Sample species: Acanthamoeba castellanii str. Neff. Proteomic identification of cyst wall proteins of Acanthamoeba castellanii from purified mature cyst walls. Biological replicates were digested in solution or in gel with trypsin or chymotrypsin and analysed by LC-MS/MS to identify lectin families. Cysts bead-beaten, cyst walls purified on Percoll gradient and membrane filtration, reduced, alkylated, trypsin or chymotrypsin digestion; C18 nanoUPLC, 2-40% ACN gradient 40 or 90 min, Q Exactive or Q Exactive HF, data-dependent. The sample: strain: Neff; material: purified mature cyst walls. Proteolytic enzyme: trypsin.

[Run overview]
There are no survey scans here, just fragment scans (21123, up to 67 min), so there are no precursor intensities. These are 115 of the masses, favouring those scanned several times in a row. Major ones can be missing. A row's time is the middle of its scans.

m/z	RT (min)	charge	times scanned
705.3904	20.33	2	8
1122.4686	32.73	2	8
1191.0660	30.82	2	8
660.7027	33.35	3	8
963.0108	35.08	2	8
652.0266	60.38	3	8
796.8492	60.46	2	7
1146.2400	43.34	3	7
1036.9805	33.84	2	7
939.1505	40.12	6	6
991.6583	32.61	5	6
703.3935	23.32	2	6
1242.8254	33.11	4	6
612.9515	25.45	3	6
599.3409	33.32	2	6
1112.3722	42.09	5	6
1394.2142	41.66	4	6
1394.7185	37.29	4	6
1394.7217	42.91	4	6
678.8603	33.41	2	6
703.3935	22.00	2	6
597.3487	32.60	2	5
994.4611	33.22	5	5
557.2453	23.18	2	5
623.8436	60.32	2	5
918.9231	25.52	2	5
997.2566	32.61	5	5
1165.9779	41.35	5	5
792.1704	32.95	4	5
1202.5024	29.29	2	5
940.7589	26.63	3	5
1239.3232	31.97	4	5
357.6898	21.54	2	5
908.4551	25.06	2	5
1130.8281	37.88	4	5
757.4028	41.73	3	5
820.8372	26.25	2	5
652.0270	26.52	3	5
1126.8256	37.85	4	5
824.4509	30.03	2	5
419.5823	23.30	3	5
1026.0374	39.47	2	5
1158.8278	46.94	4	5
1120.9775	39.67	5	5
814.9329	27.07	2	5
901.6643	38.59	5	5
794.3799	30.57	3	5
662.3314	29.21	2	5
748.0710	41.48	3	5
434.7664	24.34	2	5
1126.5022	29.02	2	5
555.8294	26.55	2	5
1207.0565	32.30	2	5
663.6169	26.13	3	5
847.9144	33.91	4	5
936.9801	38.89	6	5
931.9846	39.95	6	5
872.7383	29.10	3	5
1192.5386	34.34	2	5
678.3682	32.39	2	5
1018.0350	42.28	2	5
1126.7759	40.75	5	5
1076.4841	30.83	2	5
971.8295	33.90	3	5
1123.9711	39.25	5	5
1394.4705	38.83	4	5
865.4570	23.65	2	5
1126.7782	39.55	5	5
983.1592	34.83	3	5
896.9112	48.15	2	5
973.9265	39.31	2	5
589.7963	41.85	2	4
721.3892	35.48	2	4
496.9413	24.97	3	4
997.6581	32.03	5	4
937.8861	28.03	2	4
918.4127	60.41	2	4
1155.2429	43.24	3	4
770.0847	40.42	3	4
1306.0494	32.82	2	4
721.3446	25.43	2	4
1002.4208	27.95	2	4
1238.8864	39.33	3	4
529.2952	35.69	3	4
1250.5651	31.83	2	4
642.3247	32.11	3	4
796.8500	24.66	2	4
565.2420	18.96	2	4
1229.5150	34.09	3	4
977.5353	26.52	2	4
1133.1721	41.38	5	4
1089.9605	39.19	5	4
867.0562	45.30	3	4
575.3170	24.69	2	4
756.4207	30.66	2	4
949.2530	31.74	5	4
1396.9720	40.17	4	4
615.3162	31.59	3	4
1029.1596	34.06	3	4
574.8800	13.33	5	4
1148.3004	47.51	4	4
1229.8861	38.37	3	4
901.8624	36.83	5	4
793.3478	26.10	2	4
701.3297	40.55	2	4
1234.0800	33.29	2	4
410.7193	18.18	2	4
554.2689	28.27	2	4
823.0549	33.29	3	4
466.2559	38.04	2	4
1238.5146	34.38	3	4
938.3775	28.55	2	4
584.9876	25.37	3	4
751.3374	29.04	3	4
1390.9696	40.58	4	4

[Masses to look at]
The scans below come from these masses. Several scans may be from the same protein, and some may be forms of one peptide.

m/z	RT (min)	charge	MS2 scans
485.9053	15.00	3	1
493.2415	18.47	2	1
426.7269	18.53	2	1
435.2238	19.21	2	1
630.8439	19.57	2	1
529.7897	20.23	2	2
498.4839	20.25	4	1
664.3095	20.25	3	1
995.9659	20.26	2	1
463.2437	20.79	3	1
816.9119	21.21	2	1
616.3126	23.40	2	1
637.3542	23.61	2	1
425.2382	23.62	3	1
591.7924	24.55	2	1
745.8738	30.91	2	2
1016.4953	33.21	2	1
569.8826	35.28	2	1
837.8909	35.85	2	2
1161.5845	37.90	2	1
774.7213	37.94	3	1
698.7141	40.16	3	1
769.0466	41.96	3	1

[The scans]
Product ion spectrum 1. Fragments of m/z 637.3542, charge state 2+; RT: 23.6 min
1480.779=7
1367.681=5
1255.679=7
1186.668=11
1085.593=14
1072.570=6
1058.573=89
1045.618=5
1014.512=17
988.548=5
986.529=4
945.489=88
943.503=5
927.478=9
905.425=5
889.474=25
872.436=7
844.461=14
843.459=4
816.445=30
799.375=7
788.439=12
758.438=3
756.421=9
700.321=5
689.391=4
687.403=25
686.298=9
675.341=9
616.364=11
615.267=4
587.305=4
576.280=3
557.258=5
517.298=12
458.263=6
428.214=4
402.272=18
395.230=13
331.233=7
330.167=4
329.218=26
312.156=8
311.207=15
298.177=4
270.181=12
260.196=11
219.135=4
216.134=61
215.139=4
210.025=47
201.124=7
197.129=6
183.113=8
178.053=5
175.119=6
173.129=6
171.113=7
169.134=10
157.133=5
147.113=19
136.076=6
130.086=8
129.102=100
Sequence: SKIEEAVDAAIK
Probability: 99%
Source protein: High molecular weight heat shock protein (ACA1_387860, L8GG56)
Fragment annotation: y1-H2O at 129.102 | y10 at 1058.573 | y9 at 945.489 | b2 at 216.134 | y8 at 816.445 | b3 at 329.218 | y7 at 687.403 | y1 at 147.113 | y4 at 402.272 | b10 at 1014.512 | b3-H2O at 311.207 | y5 at 517.298 | y2 at 260.196 | y11 at 1186.668 | y6 at 616.364 | y9-H2O at 927.478 | y1-NH3 at 130.086 | b8 at 872.436 | int. AV at 171.113 | y3 at 331.233 | b4 at 458.263 | b5 at 587.305

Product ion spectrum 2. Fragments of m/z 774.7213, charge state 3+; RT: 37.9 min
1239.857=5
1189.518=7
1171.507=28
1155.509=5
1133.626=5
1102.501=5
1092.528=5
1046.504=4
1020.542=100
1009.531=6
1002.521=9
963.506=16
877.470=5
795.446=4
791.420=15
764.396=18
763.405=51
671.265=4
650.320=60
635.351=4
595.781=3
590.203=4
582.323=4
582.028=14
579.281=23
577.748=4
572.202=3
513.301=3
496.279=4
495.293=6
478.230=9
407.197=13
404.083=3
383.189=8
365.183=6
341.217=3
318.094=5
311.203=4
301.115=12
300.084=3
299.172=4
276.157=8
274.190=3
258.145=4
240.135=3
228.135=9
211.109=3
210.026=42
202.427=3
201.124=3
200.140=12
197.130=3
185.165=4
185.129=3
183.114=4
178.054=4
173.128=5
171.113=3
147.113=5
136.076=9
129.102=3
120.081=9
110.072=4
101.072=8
Sequence: QVATLSANSDDSIGSLIATAMEK
Probability: 99%
Source protein: Chaperonin GroL, putative (ACA1_128510, L8GUV2)
Fragment annotation: y10 at 1020.542 | y6 at 650.320 | y7 at 763.405 | y5 at 579.281 | y3 at 407.197 | a2 at 200.140 | b2 at 228.135 | y10-H2O at 1002.521 | y4 at 478.230 | y2 at 276.157 | a1 at 101.072 | b4-NH3 at 383.189 | b5-H2O at 495.293 | int. SDD at 318.094 | int. LS-CO at 173.128 | y11 at 1133.626 | y1 at 147.113 | b11 at 1102.501 | b3 at 299.172 | y2-H2O at 258.145 | int. LS-H2O at 183.114 | b6-H2O at 582.323 | b5-NH3 at 496.279 | b5 at 513.301 | y1-H2O at 129.102 | int. VA at 171.113 | int. SDD-H2O at 300.084 | b2-NH3 at 211.109 | int. IA at 185.129 | int. LS at 201.124

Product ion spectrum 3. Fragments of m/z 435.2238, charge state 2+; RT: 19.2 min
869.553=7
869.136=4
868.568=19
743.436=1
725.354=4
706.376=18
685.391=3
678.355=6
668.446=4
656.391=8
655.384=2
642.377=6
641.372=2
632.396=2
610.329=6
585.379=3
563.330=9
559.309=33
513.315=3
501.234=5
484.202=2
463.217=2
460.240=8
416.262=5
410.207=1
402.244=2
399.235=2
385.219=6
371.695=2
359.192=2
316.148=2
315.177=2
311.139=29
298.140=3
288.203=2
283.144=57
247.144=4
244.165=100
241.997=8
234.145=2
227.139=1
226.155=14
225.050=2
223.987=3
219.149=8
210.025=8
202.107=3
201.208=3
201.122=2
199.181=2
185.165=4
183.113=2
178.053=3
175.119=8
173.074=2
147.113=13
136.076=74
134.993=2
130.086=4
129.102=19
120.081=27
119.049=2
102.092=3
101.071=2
Sequence: YFVTDPK
Probability: 99%
Source protein: Chaperonin GroL, putative (ACA1_128510, L8GUV2)
Fragment annotation: y2 at 244.165 | immonium Y at 136.076 | a2 at 283.144 | y5 at 559.309 | b2 at 311.139 | immonium F at 120.081 | y1-H2O at 129.102 | y6 at 706.376 | y2-H2O at 226.155 | y1 at 147.113 | y4 at 460.240 | int. FV-CO at 219.149 | y1-NH3 at 130.086 | int. FV at 247.144 | int. VTD-H2O at 298.140 | int. VTD at 316.148 | int. FVTD at 463.217 | int. VT at 201.122 | y3 at 359.192 | int. VT-H2O at 183.113 | y2-NH3 at 227.139 | b3 at 410.207

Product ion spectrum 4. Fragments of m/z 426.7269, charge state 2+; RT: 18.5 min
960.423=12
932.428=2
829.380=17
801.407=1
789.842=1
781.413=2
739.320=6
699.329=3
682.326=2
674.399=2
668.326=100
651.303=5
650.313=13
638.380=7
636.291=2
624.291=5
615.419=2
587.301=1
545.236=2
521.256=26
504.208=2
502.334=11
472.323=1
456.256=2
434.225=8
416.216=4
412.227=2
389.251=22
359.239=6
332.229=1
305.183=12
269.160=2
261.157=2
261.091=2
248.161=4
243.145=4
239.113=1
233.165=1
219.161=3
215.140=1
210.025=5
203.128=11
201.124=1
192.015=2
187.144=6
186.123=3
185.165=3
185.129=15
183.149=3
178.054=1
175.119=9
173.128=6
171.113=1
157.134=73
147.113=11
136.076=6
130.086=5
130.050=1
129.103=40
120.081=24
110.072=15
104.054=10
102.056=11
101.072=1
Sequence: AIFSEGTK
Probability: 99%
Source protein: Chaperonin GroL, putative (ACA1_128510, L8GUV2)
Fragment annotation: y6 at 668.326 | a2 at 157.134 | y1-H2O at 129.103 | y5 at 521.256 | immonium F at 120.081 | b2 at 185.129 | y6-H2O at 650.313 | y3 at 305.183 | y1 at 147.113 | immonium E at 102.056 | y4 at 434.225 | y6-NH3 at 651.303 | y1-NH3 at 130.086 | y4-H2O at 416.216 | y2 at 248.161 | y7 at 781.413

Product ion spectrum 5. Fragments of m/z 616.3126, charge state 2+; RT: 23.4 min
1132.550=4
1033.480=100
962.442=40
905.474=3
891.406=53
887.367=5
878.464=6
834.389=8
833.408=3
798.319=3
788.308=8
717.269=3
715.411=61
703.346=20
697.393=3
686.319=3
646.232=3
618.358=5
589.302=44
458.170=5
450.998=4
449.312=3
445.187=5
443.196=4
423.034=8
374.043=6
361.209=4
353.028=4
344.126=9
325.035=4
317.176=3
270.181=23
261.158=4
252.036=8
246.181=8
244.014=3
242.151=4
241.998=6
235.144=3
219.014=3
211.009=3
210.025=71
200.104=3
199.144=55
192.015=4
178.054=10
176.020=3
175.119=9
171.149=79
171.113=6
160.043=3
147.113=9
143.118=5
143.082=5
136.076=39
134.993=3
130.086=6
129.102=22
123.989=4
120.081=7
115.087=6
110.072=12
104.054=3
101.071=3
Sequence: VVAAGMNPMDVK
Probability: 99%
Source protein: Chaperonin GroL, putative (ACA1_128510, L8GUV2)
Fragment annotation: y10 at 1033.480 | a2 at 171.149 | b2 at 199.144 | y8 at 891.406 | y5 at 589.302 | y9 at 962.442 | b3 at 270.181 | y1-H2O at 129.102 | y6 at 703.346 | int. PMD at 344.126 | y1 at 147.113 | y7 at 834.389 | y2 at 246.181 | int. VA at 171.113 | y1-NH3 at 130.086 | int. AA-CO at 115.087 | int. NPMD at 458.170 | int. VA-CO at 143.118 | int. AA at 143.082 | y11 at 1132.550 | y3 at 361.209 | int. PMDV at 443.196 | int. VAA at 242.151 | int. AAG at 200.104 | y6-NH3 at 686.319 | immonium M at 104.054

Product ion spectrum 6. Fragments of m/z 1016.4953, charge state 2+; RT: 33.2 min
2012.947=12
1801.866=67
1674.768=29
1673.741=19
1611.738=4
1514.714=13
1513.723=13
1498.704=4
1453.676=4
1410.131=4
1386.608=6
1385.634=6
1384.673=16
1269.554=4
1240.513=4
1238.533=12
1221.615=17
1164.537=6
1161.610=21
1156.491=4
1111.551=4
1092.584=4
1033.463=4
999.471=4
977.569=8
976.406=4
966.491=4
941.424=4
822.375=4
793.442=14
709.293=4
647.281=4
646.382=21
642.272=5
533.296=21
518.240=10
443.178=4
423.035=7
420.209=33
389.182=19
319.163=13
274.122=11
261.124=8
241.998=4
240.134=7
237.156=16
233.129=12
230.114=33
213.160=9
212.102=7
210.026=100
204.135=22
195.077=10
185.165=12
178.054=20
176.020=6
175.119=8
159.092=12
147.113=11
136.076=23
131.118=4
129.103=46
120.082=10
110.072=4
Sequence: TQKC(cam)EYEDALFLLTDGK at M+1
Probability: 99%
Source protein: Chaperonin GroL, putative (ACA1_128510, L8GUV2)
Fragment annotation: y15 at 1801.866 | y1-H2O at 129.103 | b2 at 230.114 | y4 at 420.209 | immonium Y at 136.076 | y2 at 204.135 | y5 at 533.296 | y6 at 646.382 | y14 at 1673.741 | y11 at 1221.615 | y12 at 1384.673 | y7 at 793.442 | y13 M+1 at 1514.714 | y13 at 1513.723 | y3 at 319.163 | b10 at 1238.533 | y1 at 147.113 | b4 at 518.240 | immonium F at 120.082 | y9 at 977.569 | b2-H2O at 212.102 | y10 at 1092.584 | b5 at 647.281 | b12 at 1498.704

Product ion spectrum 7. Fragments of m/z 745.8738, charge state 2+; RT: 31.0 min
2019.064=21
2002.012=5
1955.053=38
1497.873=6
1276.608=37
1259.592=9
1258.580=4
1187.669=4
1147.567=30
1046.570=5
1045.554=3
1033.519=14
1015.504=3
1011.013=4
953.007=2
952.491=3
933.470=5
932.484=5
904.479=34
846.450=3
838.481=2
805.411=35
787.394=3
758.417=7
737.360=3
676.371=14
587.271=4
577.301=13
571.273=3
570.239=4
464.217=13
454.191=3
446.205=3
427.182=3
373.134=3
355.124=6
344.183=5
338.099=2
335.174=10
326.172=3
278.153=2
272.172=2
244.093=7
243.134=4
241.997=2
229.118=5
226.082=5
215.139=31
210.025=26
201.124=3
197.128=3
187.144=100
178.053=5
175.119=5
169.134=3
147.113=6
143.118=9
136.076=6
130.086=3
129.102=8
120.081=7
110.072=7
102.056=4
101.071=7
Sequence: TLENEVEVIEGMK
Probability: 99%
Source protein: Chaperonin GroL, putative (ACA1_128510, L8GUV2)
Fragment annotation: a2 at 187.144 | y11 at 1276.608 | y7 at 805.411 | y8 at 904.479 | b2 at 215.139 | y10 at 1147.567 | y9 at 1033.519 | y6 at 676.371 | y5 at 577.301 | y4 at 464.217 | y3 at 335.174 | y11-NH3 at 1259.592 | y1-H2O at 129.102 | int. EN at 244.093 | y1 at 147.113 | int. ENE-H2O at 355.124 | int. EN-H2O at 226.082 | b3 at 344.183 | int. EV at 229.118 | immonium E at 102.056 | b5 at 587.271 | b5-NH3 at 570.239 | int. LE at 243.134 | b2-H2O at 197.128 | precursor-NH3 2+ at 737.360 | y4-H2O at 446.205 | y9-H2O at 1015.504 | int. ENE at 373.134 | int. EV-CO at 201.124 | b3-H2O at 326.172 | y7-H2O at 787.394 | y1-NH3 at 130.086 | y2 at 278.153

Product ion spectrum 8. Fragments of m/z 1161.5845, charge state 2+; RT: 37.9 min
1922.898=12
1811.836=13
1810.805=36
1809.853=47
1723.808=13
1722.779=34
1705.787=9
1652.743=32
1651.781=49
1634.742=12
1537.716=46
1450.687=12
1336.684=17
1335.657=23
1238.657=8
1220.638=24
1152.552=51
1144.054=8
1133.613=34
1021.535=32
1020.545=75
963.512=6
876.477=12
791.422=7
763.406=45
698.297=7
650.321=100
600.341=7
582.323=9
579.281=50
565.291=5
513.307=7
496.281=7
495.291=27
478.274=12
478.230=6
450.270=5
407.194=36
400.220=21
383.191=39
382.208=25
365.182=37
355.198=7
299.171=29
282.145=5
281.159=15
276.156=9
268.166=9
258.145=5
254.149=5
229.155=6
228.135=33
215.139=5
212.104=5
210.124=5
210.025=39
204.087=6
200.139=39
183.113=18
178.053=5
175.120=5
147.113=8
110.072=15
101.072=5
The same neutral mass as scan 2, at another charge and at about the same time. Shared peaks include scan 2's y2, y3, y4, y5, y6, y7, y10 and y11.
Sequence: QVATLSANSDDSIGSLIATAMEK
Probability: 99%
Source protein: Chaperonin GroL, putative (ACA1_128510, L8GUV2)
Fragment annotation: y6 at 650.321 | y10 at 1020.545 | precursor-H2O 2+ at 1152.552 | y5 at 579.281 | y16 at 1651.781 | y18 at 1809.853 | y15 at 1537.716 | y7 at 763.406 | a2 at 200.139 | b4-NH3 at 383.191 | y3 at 407.194 | y11 at 1133.613 | b2 at 228.135 | b3 at 299.171 | b5-H2O at 495.291 | b4-H2O at 382.208 | y12 at 1220.638 | y13 at 1335.657 | b4 at 400.220 | b3-H2O at 281.159 | y14 at 1450.687 | y8 at 876.477 | y16-NH3 at 1634.742 | b6-H2O at 582.323 | y2 at 276.156 | y17-NH3 at 1705.787 | y1 at 147.113 | b5 at 513.307 | b6 at 600.341 | b5-NH3 at 496.281 | y9 at 963.512 | y4 at 478.230 | b3-NH3 at 282.145 | int. TL at 215.139 | y2-H2O at 258.145 | b2-H2O at 210.124 | a1 at 101.072

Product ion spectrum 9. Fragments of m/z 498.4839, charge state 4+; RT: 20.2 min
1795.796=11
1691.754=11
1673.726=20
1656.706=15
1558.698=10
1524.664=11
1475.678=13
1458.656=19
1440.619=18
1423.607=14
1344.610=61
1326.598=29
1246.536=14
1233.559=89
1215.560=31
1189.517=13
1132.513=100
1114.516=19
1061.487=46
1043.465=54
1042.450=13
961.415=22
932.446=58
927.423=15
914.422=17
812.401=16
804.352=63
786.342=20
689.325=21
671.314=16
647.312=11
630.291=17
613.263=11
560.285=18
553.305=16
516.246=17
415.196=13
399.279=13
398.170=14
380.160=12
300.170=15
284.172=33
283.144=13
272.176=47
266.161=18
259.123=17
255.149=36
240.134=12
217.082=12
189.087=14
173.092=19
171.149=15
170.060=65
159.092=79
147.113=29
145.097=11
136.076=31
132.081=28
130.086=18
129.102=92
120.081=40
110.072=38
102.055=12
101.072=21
Sequence: WLDTNQTAEKDEFEHK
Probability: 99%
Source protein: High molecular weight heat shock protein (ACA1_387860, L8GG56)
Fragment annotation: y1-H2O at 129.102 | immonium W at 159.092 | y6 at 804.352 | y11-NH3 at 1344.610 | y7 at 932.446 | a2 at 272.176 | y8 at 1061.487 | immonium F at 120.081 | immonium H at 110.072 | y2 at 284.172 | y10-H2O at 1215.560 | y1 at 147.113 | y5 at 689.325 | immonium Q at 101.072 | y14-H2O at 1673.726 | y6-H2O at 786.342 | y9-H2O at 1114.516 | y12-NH3 at 1458.656 | int. TA at 173.092 | y1-NH3 at 130.086 | y4 at 560.285 | y2-H2O at 266.161 | b4 at 516.246 | b5 at 630.291 | y5-H2O at 671.314 | b2 at 300.170 | int. DT-CO at 189.087 | b3 at 415.196 | b9-NH3 at 1042.450 | y12 at 1475.678 | int. DT at 217.082 | immonium E at 102.055 | y14 at 1691.754 | int. TA-CO at 145.097 | b5-NH3 at 613.263
Apparently also in the isolation window: VVKEEYGFDDC(cam)VDYKK (4+), giving y6 at 812.401 | y7 at 927.423 | y9 at 1189.517 | y10 at 1246.536 | y14 at 1795.796

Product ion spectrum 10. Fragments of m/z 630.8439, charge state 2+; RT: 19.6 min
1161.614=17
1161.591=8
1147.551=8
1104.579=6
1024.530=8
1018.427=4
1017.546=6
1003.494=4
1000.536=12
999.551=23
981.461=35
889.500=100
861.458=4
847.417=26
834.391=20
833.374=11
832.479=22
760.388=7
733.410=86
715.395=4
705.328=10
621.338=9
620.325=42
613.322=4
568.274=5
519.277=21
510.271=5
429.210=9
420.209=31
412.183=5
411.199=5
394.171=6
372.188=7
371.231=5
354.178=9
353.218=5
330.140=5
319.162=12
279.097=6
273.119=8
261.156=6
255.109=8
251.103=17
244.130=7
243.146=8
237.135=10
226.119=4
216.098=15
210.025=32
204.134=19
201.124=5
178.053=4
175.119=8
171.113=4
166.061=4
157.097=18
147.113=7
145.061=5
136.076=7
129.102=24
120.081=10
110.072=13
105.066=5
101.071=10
Sequence: VGSQGVITVTDGK
Probability: 99%
Source protein: Chaperonin GroL, putative (ACA1_128510, L8GUV2)
Fragment annotation: y9 at 889.500 | y7 at 733.410 | y6 at 620.325 | y4 at 420.209 | a2 at 129.102 | y10-H2O at 999.551 | y8 at 832.479 | y5 at 519.277 | y2 at 204.134 | b2 at 157.097 | y12 at 1161.614 | int. SQ at 216.098 | y3 at 319.162 | y10-NH3 at 1000.536 | immonium Q at 101.071 | b4-H2O at 354.178 | b5 at 429.210 | int. GSQ at 273.119 | int. GSQ-H2O at 255.109 | b4 at 372.188 | y1 at 147.113 | b3 at 244.130 | b6-H2O at 510.271 | b5-H2O at 411.199 | int. GS at 145.061 | int. TV at 201.124 | b5-NH3 at 412.183 | int. GVIT at 371.231 | int. GSQG at 330.140 | b3-H2O at 226.119 | y7-H2O at 715.395

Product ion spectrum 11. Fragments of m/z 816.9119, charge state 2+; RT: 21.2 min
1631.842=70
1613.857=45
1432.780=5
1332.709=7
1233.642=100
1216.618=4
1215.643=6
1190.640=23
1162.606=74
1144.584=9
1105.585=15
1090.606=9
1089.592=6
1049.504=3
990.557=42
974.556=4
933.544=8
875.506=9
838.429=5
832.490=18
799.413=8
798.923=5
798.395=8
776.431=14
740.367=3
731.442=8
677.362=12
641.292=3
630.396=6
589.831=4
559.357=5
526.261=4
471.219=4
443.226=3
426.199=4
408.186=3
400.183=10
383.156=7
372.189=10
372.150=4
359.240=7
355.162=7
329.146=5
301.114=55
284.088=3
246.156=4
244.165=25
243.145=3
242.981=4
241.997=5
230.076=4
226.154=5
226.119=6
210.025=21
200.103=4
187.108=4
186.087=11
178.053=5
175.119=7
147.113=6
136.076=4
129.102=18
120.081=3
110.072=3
Sequence: ANDVAGDGTTTATVLAR
Probability: 99%
Source protein: Chaperonin GroL, putative (ACA1_128510, L8GUV2)
Fragment annotation: y13 at 1233.642 | y12 at 1162.606 | b3 at 301.114 | y10 at 990.557 | y8 at 832.490 | y11 at 1105.585 | b2 at 186.087 | b4 at 400.183 | a4 at 372.189 | y7 at 731.442 | y9 at 933.544 | b4-NH3 at 383.156 | y1 at 175.119 | y14 at 1332.709 | y3 at 359.240 | y13-H2O at 1215.643 | y6 at 630.396 | int. NDV at 329.146 | y5 at 559.357 | b5 at 471.219 | y13-NH3 at 1216.618 | y2 at 246.156 | int. ND at 230.076 | b3-NH3 at 284.088 | a5 at 443.226
Apparently also in the isolation window: QANKTDVVVGTFQPK (2+), giving y1 at 147.113 | b2 at 200.103 | y2 at 244.165 | y6 at 677.362 | y7 at 776.431 | y10 at 1089.592 | y11 at 1190.640 | y13 at 1432.780

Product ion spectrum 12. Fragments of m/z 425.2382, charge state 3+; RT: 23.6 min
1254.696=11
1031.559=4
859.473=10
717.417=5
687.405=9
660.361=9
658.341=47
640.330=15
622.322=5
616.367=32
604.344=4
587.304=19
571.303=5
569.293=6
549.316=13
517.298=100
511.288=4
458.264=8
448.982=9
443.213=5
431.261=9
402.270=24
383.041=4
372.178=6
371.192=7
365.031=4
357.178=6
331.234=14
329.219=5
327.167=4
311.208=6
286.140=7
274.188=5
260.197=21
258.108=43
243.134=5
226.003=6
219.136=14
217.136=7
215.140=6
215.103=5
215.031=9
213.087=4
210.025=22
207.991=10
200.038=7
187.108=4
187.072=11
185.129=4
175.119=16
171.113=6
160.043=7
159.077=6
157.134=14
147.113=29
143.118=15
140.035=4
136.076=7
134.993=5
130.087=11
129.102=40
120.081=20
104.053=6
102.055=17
The same neutral mass as scan 1, at another charge and at about the same time. The peaks in common include scan 1's b5, y1, y2, y3, y4, y5, y6 and y7.
Sequence: SKIEEAVDAAIK
Probability: 99%
Source protein: High molecular weight heat shock protein (ACA1_387860, L8GG56)
Fragment annotation: y5 at 517.298 | b6 at 658.341 | int. DAA at 258.108 | y1-H2O at 129.102 | y6 at 616.367 | y1 at 147.113 | y4 at 402.270 | y2 at 260.197 | b5 at 587.304 | immonium E at 102.055 | int. AV-CO at 143.118 | b6-H2O at 640.330 | y3 at 331.234 | int. AI-CO at 157.134 | y1-NH3 at 130.087 | int. DA at 187.072 | y7 at 687.405 | b4 at 458.264 | int. DAAI at 371.192 | int. AVD at 286.140 | b5-H2O at 569.293 | int. AVDA at 357.178 | b3-H2O at 311.208 | int. DA-CO at 159.077 | int. AV at 171.113 | int. IEE at 372.178 | int. IE-CO at 215.140 | int. IEEA at 443.213 | int. IE at 243.134 | int. VD at 215.103 | b3 at 329.219 | int. AI at 185.129 | int. VD-CO at 187.108

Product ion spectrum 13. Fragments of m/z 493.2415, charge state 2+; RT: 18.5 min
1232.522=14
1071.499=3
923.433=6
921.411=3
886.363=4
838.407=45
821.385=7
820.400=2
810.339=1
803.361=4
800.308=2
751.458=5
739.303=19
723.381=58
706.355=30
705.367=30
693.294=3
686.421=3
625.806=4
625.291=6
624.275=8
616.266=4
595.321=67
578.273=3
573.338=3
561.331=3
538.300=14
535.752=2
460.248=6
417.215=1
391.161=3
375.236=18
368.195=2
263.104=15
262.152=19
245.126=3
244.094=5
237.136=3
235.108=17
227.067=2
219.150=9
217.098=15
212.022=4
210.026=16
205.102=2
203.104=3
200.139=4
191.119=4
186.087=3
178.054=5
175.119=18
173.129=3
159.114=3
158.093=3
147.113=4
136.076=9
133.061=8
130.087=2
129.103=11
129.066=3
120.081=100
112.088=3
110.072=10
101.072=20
Sequence: FDQGYISR
Probability: 99%
Source protein: Chaperonin GroL, putative (ACA1_128510, L8GUV2)
Fragment annotation: immonium F at 120.081 | y5 at 595.321 | y6 at 723.381 | y7 at 838.407 | y6-H2O at 705.367 | y6-NH3 at 706.355 | immonium Q at 101.072 | y2 at 262.152 | y1 at 175.119 | y3 at 375.236 | a2 at 235.108 | b2 at 263.104 | y4 at 538.300 | immonium Y at 136.076 | y7-NH3 at 821.385 | int. DQ at 244.094 | y2-NH3 at 245.126 | b3 at 391.161 | y1-NH3 at 158.093 | int. QG at 186.087 | immonium R-NH3 at 112.088 | y7-H2O at 820.400

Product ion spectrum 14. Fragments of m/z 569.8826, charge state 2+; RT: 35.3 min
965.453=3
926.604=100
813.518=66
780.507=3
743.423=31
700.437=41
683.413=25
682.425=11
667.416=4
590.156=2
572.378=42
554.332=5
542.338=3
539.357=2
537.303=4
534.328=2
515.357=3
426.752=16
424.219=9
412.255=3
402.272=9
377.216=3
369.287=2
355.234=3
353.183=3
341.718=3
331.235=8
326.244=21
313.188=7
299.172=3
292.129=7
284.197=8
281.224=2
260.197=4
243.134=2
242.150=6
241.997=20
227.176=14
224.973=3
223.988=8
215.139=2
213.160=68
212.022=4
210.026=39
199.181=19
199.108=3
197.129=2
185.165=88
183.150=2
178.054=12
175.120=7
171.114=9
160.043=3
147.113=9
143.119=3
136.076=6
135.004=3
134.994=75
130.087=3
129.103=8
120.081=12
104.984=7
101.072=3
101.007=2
Sequence: VILLQGLAALK
Probability: 99%
Source protein: Uncharacterized protein (ACA1_069170, L8HEY5)
Fragment annotation: y9 at 926.604 | a2 at 185.165 | b2 at 213.160 | y8 at 813.518 | y6 at 572.378 | y7 at 700.437 | y7-NH3 at 683.413 | b3 at 326.244 | int. IL-CO at 199.181 | int. IL at 227.176 | y4 at 402.272 | int. GL at 171.114 | y1 at 147.113 | y3 at 331.235 | y1-H2O at 129.103 | int. GLAA at 313.188 | int. LQ at 242.150 | y2 at 260.197 | immonium Q at 101.072 | int. LLQG at 412.255 | y5 at 515.357 | y1-NH3 at 130.087 | int. GL-CO at 143.119 | int. LLQ at 355.234 | int. LQG at 299.172

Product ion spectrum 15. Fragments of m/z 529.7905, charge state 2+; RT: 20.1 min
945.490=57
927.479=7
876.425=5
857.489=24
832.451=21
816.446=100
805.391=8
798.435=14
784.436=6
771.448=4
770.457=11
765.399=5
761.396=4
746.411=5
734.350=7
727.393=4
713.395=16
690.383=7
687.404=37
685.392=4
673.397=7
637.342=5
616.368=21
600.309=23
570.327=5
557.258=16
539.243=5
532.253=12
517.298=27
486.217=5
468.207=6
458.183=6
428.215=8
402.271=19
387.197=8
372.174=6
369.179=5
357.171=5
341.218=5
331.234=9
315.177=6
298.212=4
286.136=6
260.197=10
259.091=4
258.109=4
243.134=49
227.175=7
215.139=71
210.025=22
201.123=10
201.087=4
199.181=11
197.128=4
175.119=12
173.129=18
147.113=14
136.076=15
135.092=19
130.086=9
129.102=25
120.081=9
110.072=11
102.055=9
Relative to scan 12, the neutral mass is about 215.13 Da lighter. Recurring here: that scan's y1, y2, y3, y4, y5, y6 and y7. Shifted by that mass: that scan's b4 to 243.134 (b2 here), b5 to 372.174 (b3 here).
Sequence: IEEAVDAAIK
Probability: 99%
Source protein: High molecular weight heat shock protein (ACA1_387860, L8GG56)
Fragment annotation: y8 at 816.446 | a2 at 215.139 | y9 at 945.490 | b2 at 243.134 | y7 at 687.404 | y5 at 517.298 | y1-H2O at 129.102 | y6 at 616.368 | y4 at 402.271 | y8-H2O at 798.435 | y1 at 147.113 | y2 at 260.197 | y3 at 331.234 | immonium E at 102.055 | y1-NH3 at 130.086 | y9-H2O at 927.479 | b3 at 372.174 | int. EE at 259.091 | int. DAA at 258.109 | int. EA at 201.087

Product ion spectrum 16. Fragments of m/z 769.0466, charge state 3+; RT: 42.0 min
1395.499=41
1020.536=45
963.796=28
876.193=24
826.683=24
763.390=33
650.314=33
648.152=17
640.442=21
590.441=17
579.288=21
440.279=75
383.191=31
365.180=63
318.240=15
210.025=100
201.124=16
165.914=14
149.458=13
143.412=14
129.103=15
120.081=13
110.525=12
Relative to scan 8, the neutral mass is about 17.04 Da lighter. The peaks in common include that scan's y6 and y10. Shifted by that mass: scan 8's b4 to 383.191.
Sequence: (pyro)-QVATLSANSDDSIGSLIATAMEK
Probability: 60%
Could also be: anything else (40%)
Source protein: Chaperonin GroL, putative (ACA1_128510, L8GUV2), if the peptide is right
Fragment annotation: b4-H2O at 365.180 | y10 at 1020.536 | y6 at 650.314 | b4 at 383.191 | y1-H2O at 129.103

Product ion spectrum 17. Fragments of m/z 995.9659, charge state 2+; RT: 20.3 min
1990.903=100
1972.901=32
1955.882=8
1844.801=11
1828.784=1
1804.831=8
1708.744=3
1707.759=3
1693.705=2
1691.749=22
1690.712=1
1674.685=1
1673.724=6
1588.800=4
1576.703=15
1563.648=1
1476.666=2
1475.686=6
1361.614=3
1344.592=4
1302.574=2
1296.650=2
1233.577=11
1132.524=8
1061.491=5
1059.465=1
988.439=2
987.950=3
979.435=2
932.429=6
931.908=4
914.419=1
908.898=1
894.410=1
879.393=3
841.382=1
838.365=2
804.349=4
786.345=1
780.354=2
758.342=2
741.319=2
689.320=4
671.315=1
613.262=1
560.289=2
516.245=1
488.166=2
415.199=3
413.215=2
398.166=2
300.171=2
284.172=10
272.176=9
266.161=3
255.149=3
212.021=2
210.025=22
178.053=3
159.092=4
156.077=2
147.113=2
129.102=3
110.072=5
Same neutral mass as scan 9, at another charge and at about the same time. Shared peaks include that scan's y2, y4, y5, y6, y7, y8, y12 and y14.
Sequence: WLDTNQTAEKDEFEHK
Probability: 99%
Source protein: High molecular weight heat shock protein (ACA1_387860, L8GG56)
Fragment annotation: precursor at 1990.903 | y14 at 1691.749 | y13 at 1576.703 | b15 at 1844.801 | y10 at 1233.577 | y2 at 284.172 | a2 at 272.176 | y15 at 1804.831 | y9 at 1132.524 | y7 at 932.429 | y14-H2O at 1673.724 | y12 at 1475.686 | immonium H at 110.072 | y8 at 1061.491 | y5 at 689.320 | y6 at 804.349 | immonium W at 159.092 | y11-NH3 at 1344.592 | y2-H2O at 266.161 | y11 at 1361.614 | b14 at 1707.759 | b3 at 415.199 | y1-H2O at 129.102 | b2 at 300.171 | y4 at 560.289 | b11 at 1302.574 | b6 at 758.342 | y13-NH3 2+ at 780.354 | y3 at 413.215 | b6-NH3 at 741.319 | y1 at 147.113 | y7-H2O at 914.419 | y5-H2O at 671.315 | b4 at 516.245 | y6-H2O at 786.345 | b9 at 1059.465 | b14-NH3 at 1690.712 | y15-NH3 2+ at 894.410 | b7-H2O at 841.382 | b5-NH3 at 613.262

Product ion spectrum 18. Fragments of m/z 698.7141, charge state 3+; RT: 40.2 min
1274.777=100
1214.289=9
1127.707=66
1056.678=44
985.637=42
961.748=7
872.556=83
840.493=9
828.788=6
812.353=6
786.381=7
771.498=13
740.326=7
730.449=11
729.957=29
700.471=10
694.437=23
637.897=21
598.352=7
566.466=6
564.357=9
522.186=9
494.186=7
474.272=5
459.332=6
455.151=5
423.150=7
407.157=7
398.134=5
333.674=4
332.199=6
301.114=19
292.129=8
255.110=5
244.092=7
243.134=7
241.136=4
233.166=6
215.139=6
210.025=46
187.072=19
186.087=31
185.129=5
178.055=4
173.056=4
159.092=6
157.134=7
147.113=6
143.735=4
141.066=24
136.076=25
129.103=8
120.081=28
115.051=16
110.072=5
Sequence: GGADDGYAIFAAITAIQALKK
Probability: 99%
Source protein: Peptidase M20, putative (ACA1_036990, L8H0T8)
Fragment annotation: y12 at 1274.777 | y8 at 872.556 | y11 at 1127.707 | y10 at 1056.678 | y9 at 985.637 | b3 at 186.087 | y14 2+ at 729.957 | immonium F at 120.081 | immonium Y at 136.076 | y13 2+ at 694.437 | y12 2+ at 637.897 | b4 at 301.114 | int. AD at 187.072 | b2 at 115.051 | y7 at 771.498 | y6 at 700.471 | y11 2+ at 564.357 | int. GYA at 292.129 | y1-H2O at 129.103 | int. DGYA at 407.157 | int. GAD at 244.092 | int. AI-CO at 157.134 | y1 at 147.113 | int. IT at 215.139 | y4 at 459.332 | int. AIF at 332.199 | b6-H2O at 455.151 | b5-H2O at 398.134 | int. AI at 185.129 | int. DG at 173.056

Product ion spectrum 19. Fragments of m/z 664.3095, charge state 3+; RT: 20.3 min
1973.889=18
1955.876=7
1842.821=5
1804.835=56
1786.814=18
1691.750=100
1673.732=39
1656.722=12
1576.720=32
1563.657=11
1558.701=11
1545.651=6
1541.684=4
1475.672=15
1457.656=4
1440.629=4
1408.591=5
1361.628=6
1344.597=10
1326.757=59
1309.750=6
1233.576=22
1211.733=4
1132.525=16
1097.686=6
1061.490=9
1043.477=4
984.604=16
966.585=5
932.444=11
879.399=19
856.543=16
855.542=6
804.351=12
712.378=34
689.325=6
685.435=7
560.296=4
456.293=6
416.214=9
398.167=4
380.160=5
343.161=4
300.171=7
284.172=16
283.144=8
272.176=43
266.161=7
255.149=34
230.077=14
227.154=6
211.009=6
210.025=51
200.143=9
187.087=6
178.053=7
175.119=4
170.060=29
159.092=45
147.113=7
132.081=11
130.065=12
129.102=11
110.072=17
Same neutral mass as scan 9, at another charge and at about the same time. The peaks in common include that scan's y1, y2, y5, y6, y7, y8, y12 and y14.
Sequence: WLDTNQTAEKDEFEHK
Probability: 99%
Source protein: High molecular weight heat shock protein (ACA1_387860, L8GG56)
Fragment annotation: y14 at 1691.750 | y15 at 1804.835 | immonium W at 159.092 | a2 at 272.176 | y14-H2O at 1673.732 | y13 at 1576.720 | y10 at 1233.576 | y15-H2O at 1786.814 | immonium H at 110.072 | y9 at 1132.525 | y2 at 284.172 | y12 at 1475.672 | y6 at 804.351 | y1-H2O at 129.102 | y7 at 932.444 | y13-H2O at 1558.701 | y11-NH3 at 1344.597 | y8 at 1061.490 | y1 at 147.113 | y2-H2O at 266.161 | b2 at 300.171 | y11 at 1361.628 | y5 at 689.325 | y12-H2O at 1457.656 | y8-H2O at 1043.477

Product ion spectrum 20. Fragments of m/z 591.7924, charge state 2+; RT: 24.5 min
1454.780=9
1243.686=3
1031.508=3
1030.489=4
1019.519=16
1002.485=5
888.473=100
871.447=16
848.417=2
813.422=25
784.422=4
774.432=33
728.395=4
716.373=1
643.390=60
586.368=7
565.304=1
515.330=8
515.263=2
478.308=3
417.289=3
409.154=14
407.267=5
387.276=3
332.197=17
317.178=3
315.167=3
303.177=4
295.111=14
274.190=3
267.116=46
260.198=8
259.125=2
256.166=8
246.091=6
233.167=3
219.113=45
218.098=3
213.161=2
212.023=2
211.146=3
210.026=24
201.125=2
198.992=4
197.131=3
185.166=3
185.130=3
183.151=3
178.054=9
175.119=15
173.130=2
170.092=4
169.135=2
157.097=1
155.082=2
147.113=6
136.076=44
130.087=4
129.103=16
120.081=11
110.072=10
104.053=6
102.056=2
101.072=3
Sequence: YMNMGAQLVR
Probability: 99%
Source protein: Chaperonin GroL, putative (ACA1_128510, L8GUV2)
Fragment annotation: y8 at 888.473 | y6 at 643.390 | a2 at 267.116 | immonium Y at 136.076 | y7 at 774.432 | y8-NH3 at 871.447 | y9 at 1019.519 | y1 at 175.119 | b2 at 295.111 | b3 at 409.154 | y4 at 515.330 | y5 at 586.368 | immonium M at 104.053 | int. MN at 246.091 | y9-NH3 at 1002.485 | y3 at 387.276 | y2 at 274.190 | int. LV-CO at 185.166 | immonium Q at 101.072 | int. MN-CO at 218.098 | int. LV at 213.161

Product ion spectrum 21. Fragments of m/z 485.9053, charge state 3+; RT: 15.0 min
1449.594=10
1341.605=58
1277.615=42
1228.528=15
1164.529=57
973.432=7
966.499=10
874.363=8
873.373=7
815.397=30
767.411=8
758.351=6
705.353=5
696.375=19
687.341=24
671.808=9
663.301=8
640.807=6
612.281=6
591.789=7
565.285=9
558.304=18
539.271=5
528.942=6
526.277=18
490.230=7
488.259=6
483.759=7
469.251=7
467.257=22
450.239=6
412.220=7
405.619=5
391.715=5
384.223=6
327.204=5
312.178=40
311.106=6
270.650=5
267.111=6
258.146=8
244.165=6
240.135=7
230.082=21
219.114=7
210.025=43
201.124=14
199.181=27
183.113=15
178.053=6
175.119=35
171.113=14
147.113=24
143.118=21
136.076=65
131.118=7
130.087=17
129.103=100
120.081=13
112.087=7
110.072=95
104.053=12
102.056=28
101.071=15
Sequence: unknown

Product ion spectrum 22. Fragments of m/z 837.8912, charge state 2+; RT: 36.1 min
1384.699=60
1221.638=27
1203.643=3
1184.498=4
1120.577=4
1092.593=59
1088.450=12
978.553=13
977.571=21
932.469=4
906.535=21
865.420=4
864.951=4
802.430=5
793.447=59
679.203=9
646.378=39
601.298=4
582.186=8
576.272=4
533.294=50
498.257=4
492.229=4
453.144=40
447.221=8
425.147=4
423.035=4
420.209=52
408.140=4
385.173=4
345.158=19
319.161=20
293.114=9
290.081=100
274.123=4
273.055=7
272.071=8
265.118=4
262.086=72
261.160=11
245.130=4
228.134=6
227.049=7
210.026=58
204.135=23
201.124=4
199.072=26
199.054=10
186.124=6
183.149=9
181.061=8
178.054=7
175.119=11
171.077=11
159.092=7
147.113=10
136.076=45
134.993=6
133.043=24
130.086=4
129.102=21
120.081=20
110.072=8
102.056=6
Sequence: C(cam)EYEDALFLLTDGK at M+1
Probability: 99%
Source protein: Chaperonin GroL, putative (ACA1_128510, L8GUV2)
Fragment annotation: b2 at 290.081 | a2 at 262.086 | y12 at 1384.699 | y7 at 793.447 | y10 at 1092.593 | y4 at 420.209 | y5 at 533.294 | immonium Y at 136.076 | b3 at 453.144 | y6 at 646.378 | y11 at 1221.638 | a1 at 133.043 | y2 at 204.135 | y9 at 977.571 | y8 at 906.535 | y1-H2O at 129.102 | y3 at 319.161 | immonium F at 120.081 | int. LF at 261.160 | y1 at 147.113 | int. EY at 293.114 | b5-H2O at 679.203 | int. DALF at 447.221 | b2-H2O at 272.071 | b4 at 582.186 | y2-H2O at 186.124 | immonium E at 102.056 | int. YED at 408.140 | int. EY-CO at 265.118 | y1-NH3 at 130.086 | a3 at 425.147

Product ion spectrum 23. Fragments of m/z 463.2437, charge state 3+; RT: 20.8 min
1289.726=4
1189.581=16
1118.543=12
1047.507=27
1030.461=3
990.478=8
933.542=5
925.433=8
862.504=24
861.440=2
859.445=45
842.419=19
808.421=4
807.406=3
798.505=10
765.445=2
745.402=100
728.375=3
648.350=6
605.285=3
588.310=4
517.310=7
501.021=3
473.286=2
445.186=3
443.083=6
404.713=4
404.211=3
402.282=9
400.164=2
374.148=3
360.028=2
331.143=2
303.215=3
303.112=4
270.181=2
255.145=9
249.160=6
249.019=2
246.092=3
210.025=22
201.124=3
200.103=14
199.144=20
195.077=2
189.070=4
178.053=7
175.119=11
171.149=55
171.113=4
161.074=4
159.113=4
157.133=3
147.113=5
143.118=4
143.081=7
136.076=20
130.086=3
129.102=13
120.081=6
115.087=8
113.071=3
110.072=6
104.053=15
Compared with scan 5, the neutral mass is about 156.10 Da heavier. The peaks in common include that scan's b2 and b3. Moved by the same mass: scan 5's y1 to 303.215 (y2 here), y2 to 402.282 (y3 here), y3 to 517.310 (y4 here), y5 to 745.402 (y6 here), y6 to 859.445 (y7 here).
Sequence: VVAAGMNPMDVKR
Probability: 99%
Source protein: Chaperonin GroL, putative (ACA1_128510, L8GUV2)
Fragment annotation: y6 at 745.402 | a2 at 171.149 | y7 at 859.445 | y9 at 1047.507 | b2 at 199.144 | y7-NH3 at 842.419 | y11 at 1189.581 | immonium M at 104.053 | int. AAG at 200.103 | y10 at 1118.543 | y1 at 175.119 | y3 at 402.282 | y8 at 990.478 | int. AA-CO at 115.087 | y4 at 517.310 | int. AA at 143.081 | y5 at 648.350 | int. GM-CO at 161.074 | int. VA at 171.113 | int. VA-CO at 143.118 | int. GMN at 303.112 | int. GM at 189.070 | int. AGMN at 374.148 | int. MN at 246.092 | y6-NH3 at 728.375 | y2 at 303.215 | int. GMNP at 400.164 | int. AAGM at 331.143 | b3 at 270.181

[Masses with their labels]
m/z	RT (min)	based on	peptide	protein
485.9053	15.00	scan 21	not assigned	-
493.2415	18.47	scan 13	FDQGYISR	Chaperonin GroL, putative (L8GUV2)
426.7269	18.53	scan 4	AIFSEGTK	Chaperonin GroL, putative (L8GUV2)
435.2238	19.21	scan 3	YFVTDPK	Chaperonin GroL, putative (L8GUV2)
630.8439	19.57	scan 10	VGSQGVITVTDGK	Chaperonin GroL, putative (L8GUV2)
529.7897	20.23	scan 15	IEEAVDAAIK	High molecular weight heat shock protein (L8GG56)
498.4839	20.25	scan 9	WLDTNQTAEKDEFEHK	High molecular weight heat shock protein (L8GG56)
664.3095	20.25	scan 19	WLDTNQTAEKDEFEHK	High molecular weight heat shock protein (L8GG56)
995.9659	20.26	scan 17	WLDTNQTAEKDEFEHK	High molecular weight heat shock protein (L8GG56)
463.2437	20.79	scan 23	VVAAGMNPMDVKR	Chaperonin GroL, putative (L8GUV2)
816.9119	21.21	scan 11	ANDVAGDGTTTATVLAR	Chaperonin GroL, putative (L8GUV2)
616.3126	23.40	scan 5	VVAAGMNPMDVK	Chaperonin GroL, putative (L8GUV2)
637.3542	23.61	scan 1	SKIEEAVDAAIK	High molecular weight heat shock protein (L8GG56)
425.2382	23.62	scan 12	SKIEEAVDAAIK	High molecular weight heat shock protein (L8GG56)
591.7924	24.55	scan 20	YMNMGAQLVR	Chaperonin GroL, putative (L8GUV2)
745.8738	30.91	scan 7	TLENEVEVIEGMK	Chaperonin GroL, putative (L8GUV2)
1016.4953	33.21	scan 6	TQKC(cam)EYEDALFLLTDGK at M+1	Chaperonin GroL, putative (L8GUV2)
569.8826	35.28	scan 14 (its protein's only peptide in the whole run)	VILLQGLAALK	Uncharacterized protein (L8HEY5) (rests on one peptide)
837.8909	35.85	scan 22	C(cam)EYEDALFLLTDGK at M+1	Chaperonin GroL, putative (L8GUV2)
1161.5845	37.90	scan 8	QVATLSANSDDSIGSLIATAMEK	Chaperonin GroL, putative (L8GUV2)
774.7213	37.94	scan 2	QVATLSANSDDSIGSLIATAMEK	Chaperonin GroL, putative (L8GUV2)
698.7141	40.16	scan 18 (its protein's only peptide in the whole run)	GGADDGYAIFAAITAIQALKK	Peptidase M20, putative (L8H0T8) (rests on one peptide)
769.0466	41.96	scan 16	(pyro)-QVATLSANSDDSIGSLIATAMEK (uncertain)	Chaperonin GroL, putative (L8GUV2), if the peptide is right

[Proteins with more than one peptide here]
- Scans 1, 9, 12, 15, 17 and 19: 3 peptides of High molecular weight heat shock protein (ACA1_387860, L8GG56). These scans cover residues 571-598 of its 666 residues.
- Scans 2, 3, 4, 5, 6, 7, 8, 10, 11, 13, 20, 22 and 23: 12 peptides of Chaperonin GroL, putative (ACA1_128510, L8GUV2). These scans cover residues 94-103, 109-146 and 174-254 of its 575 residues. Scan 16 may belong here too.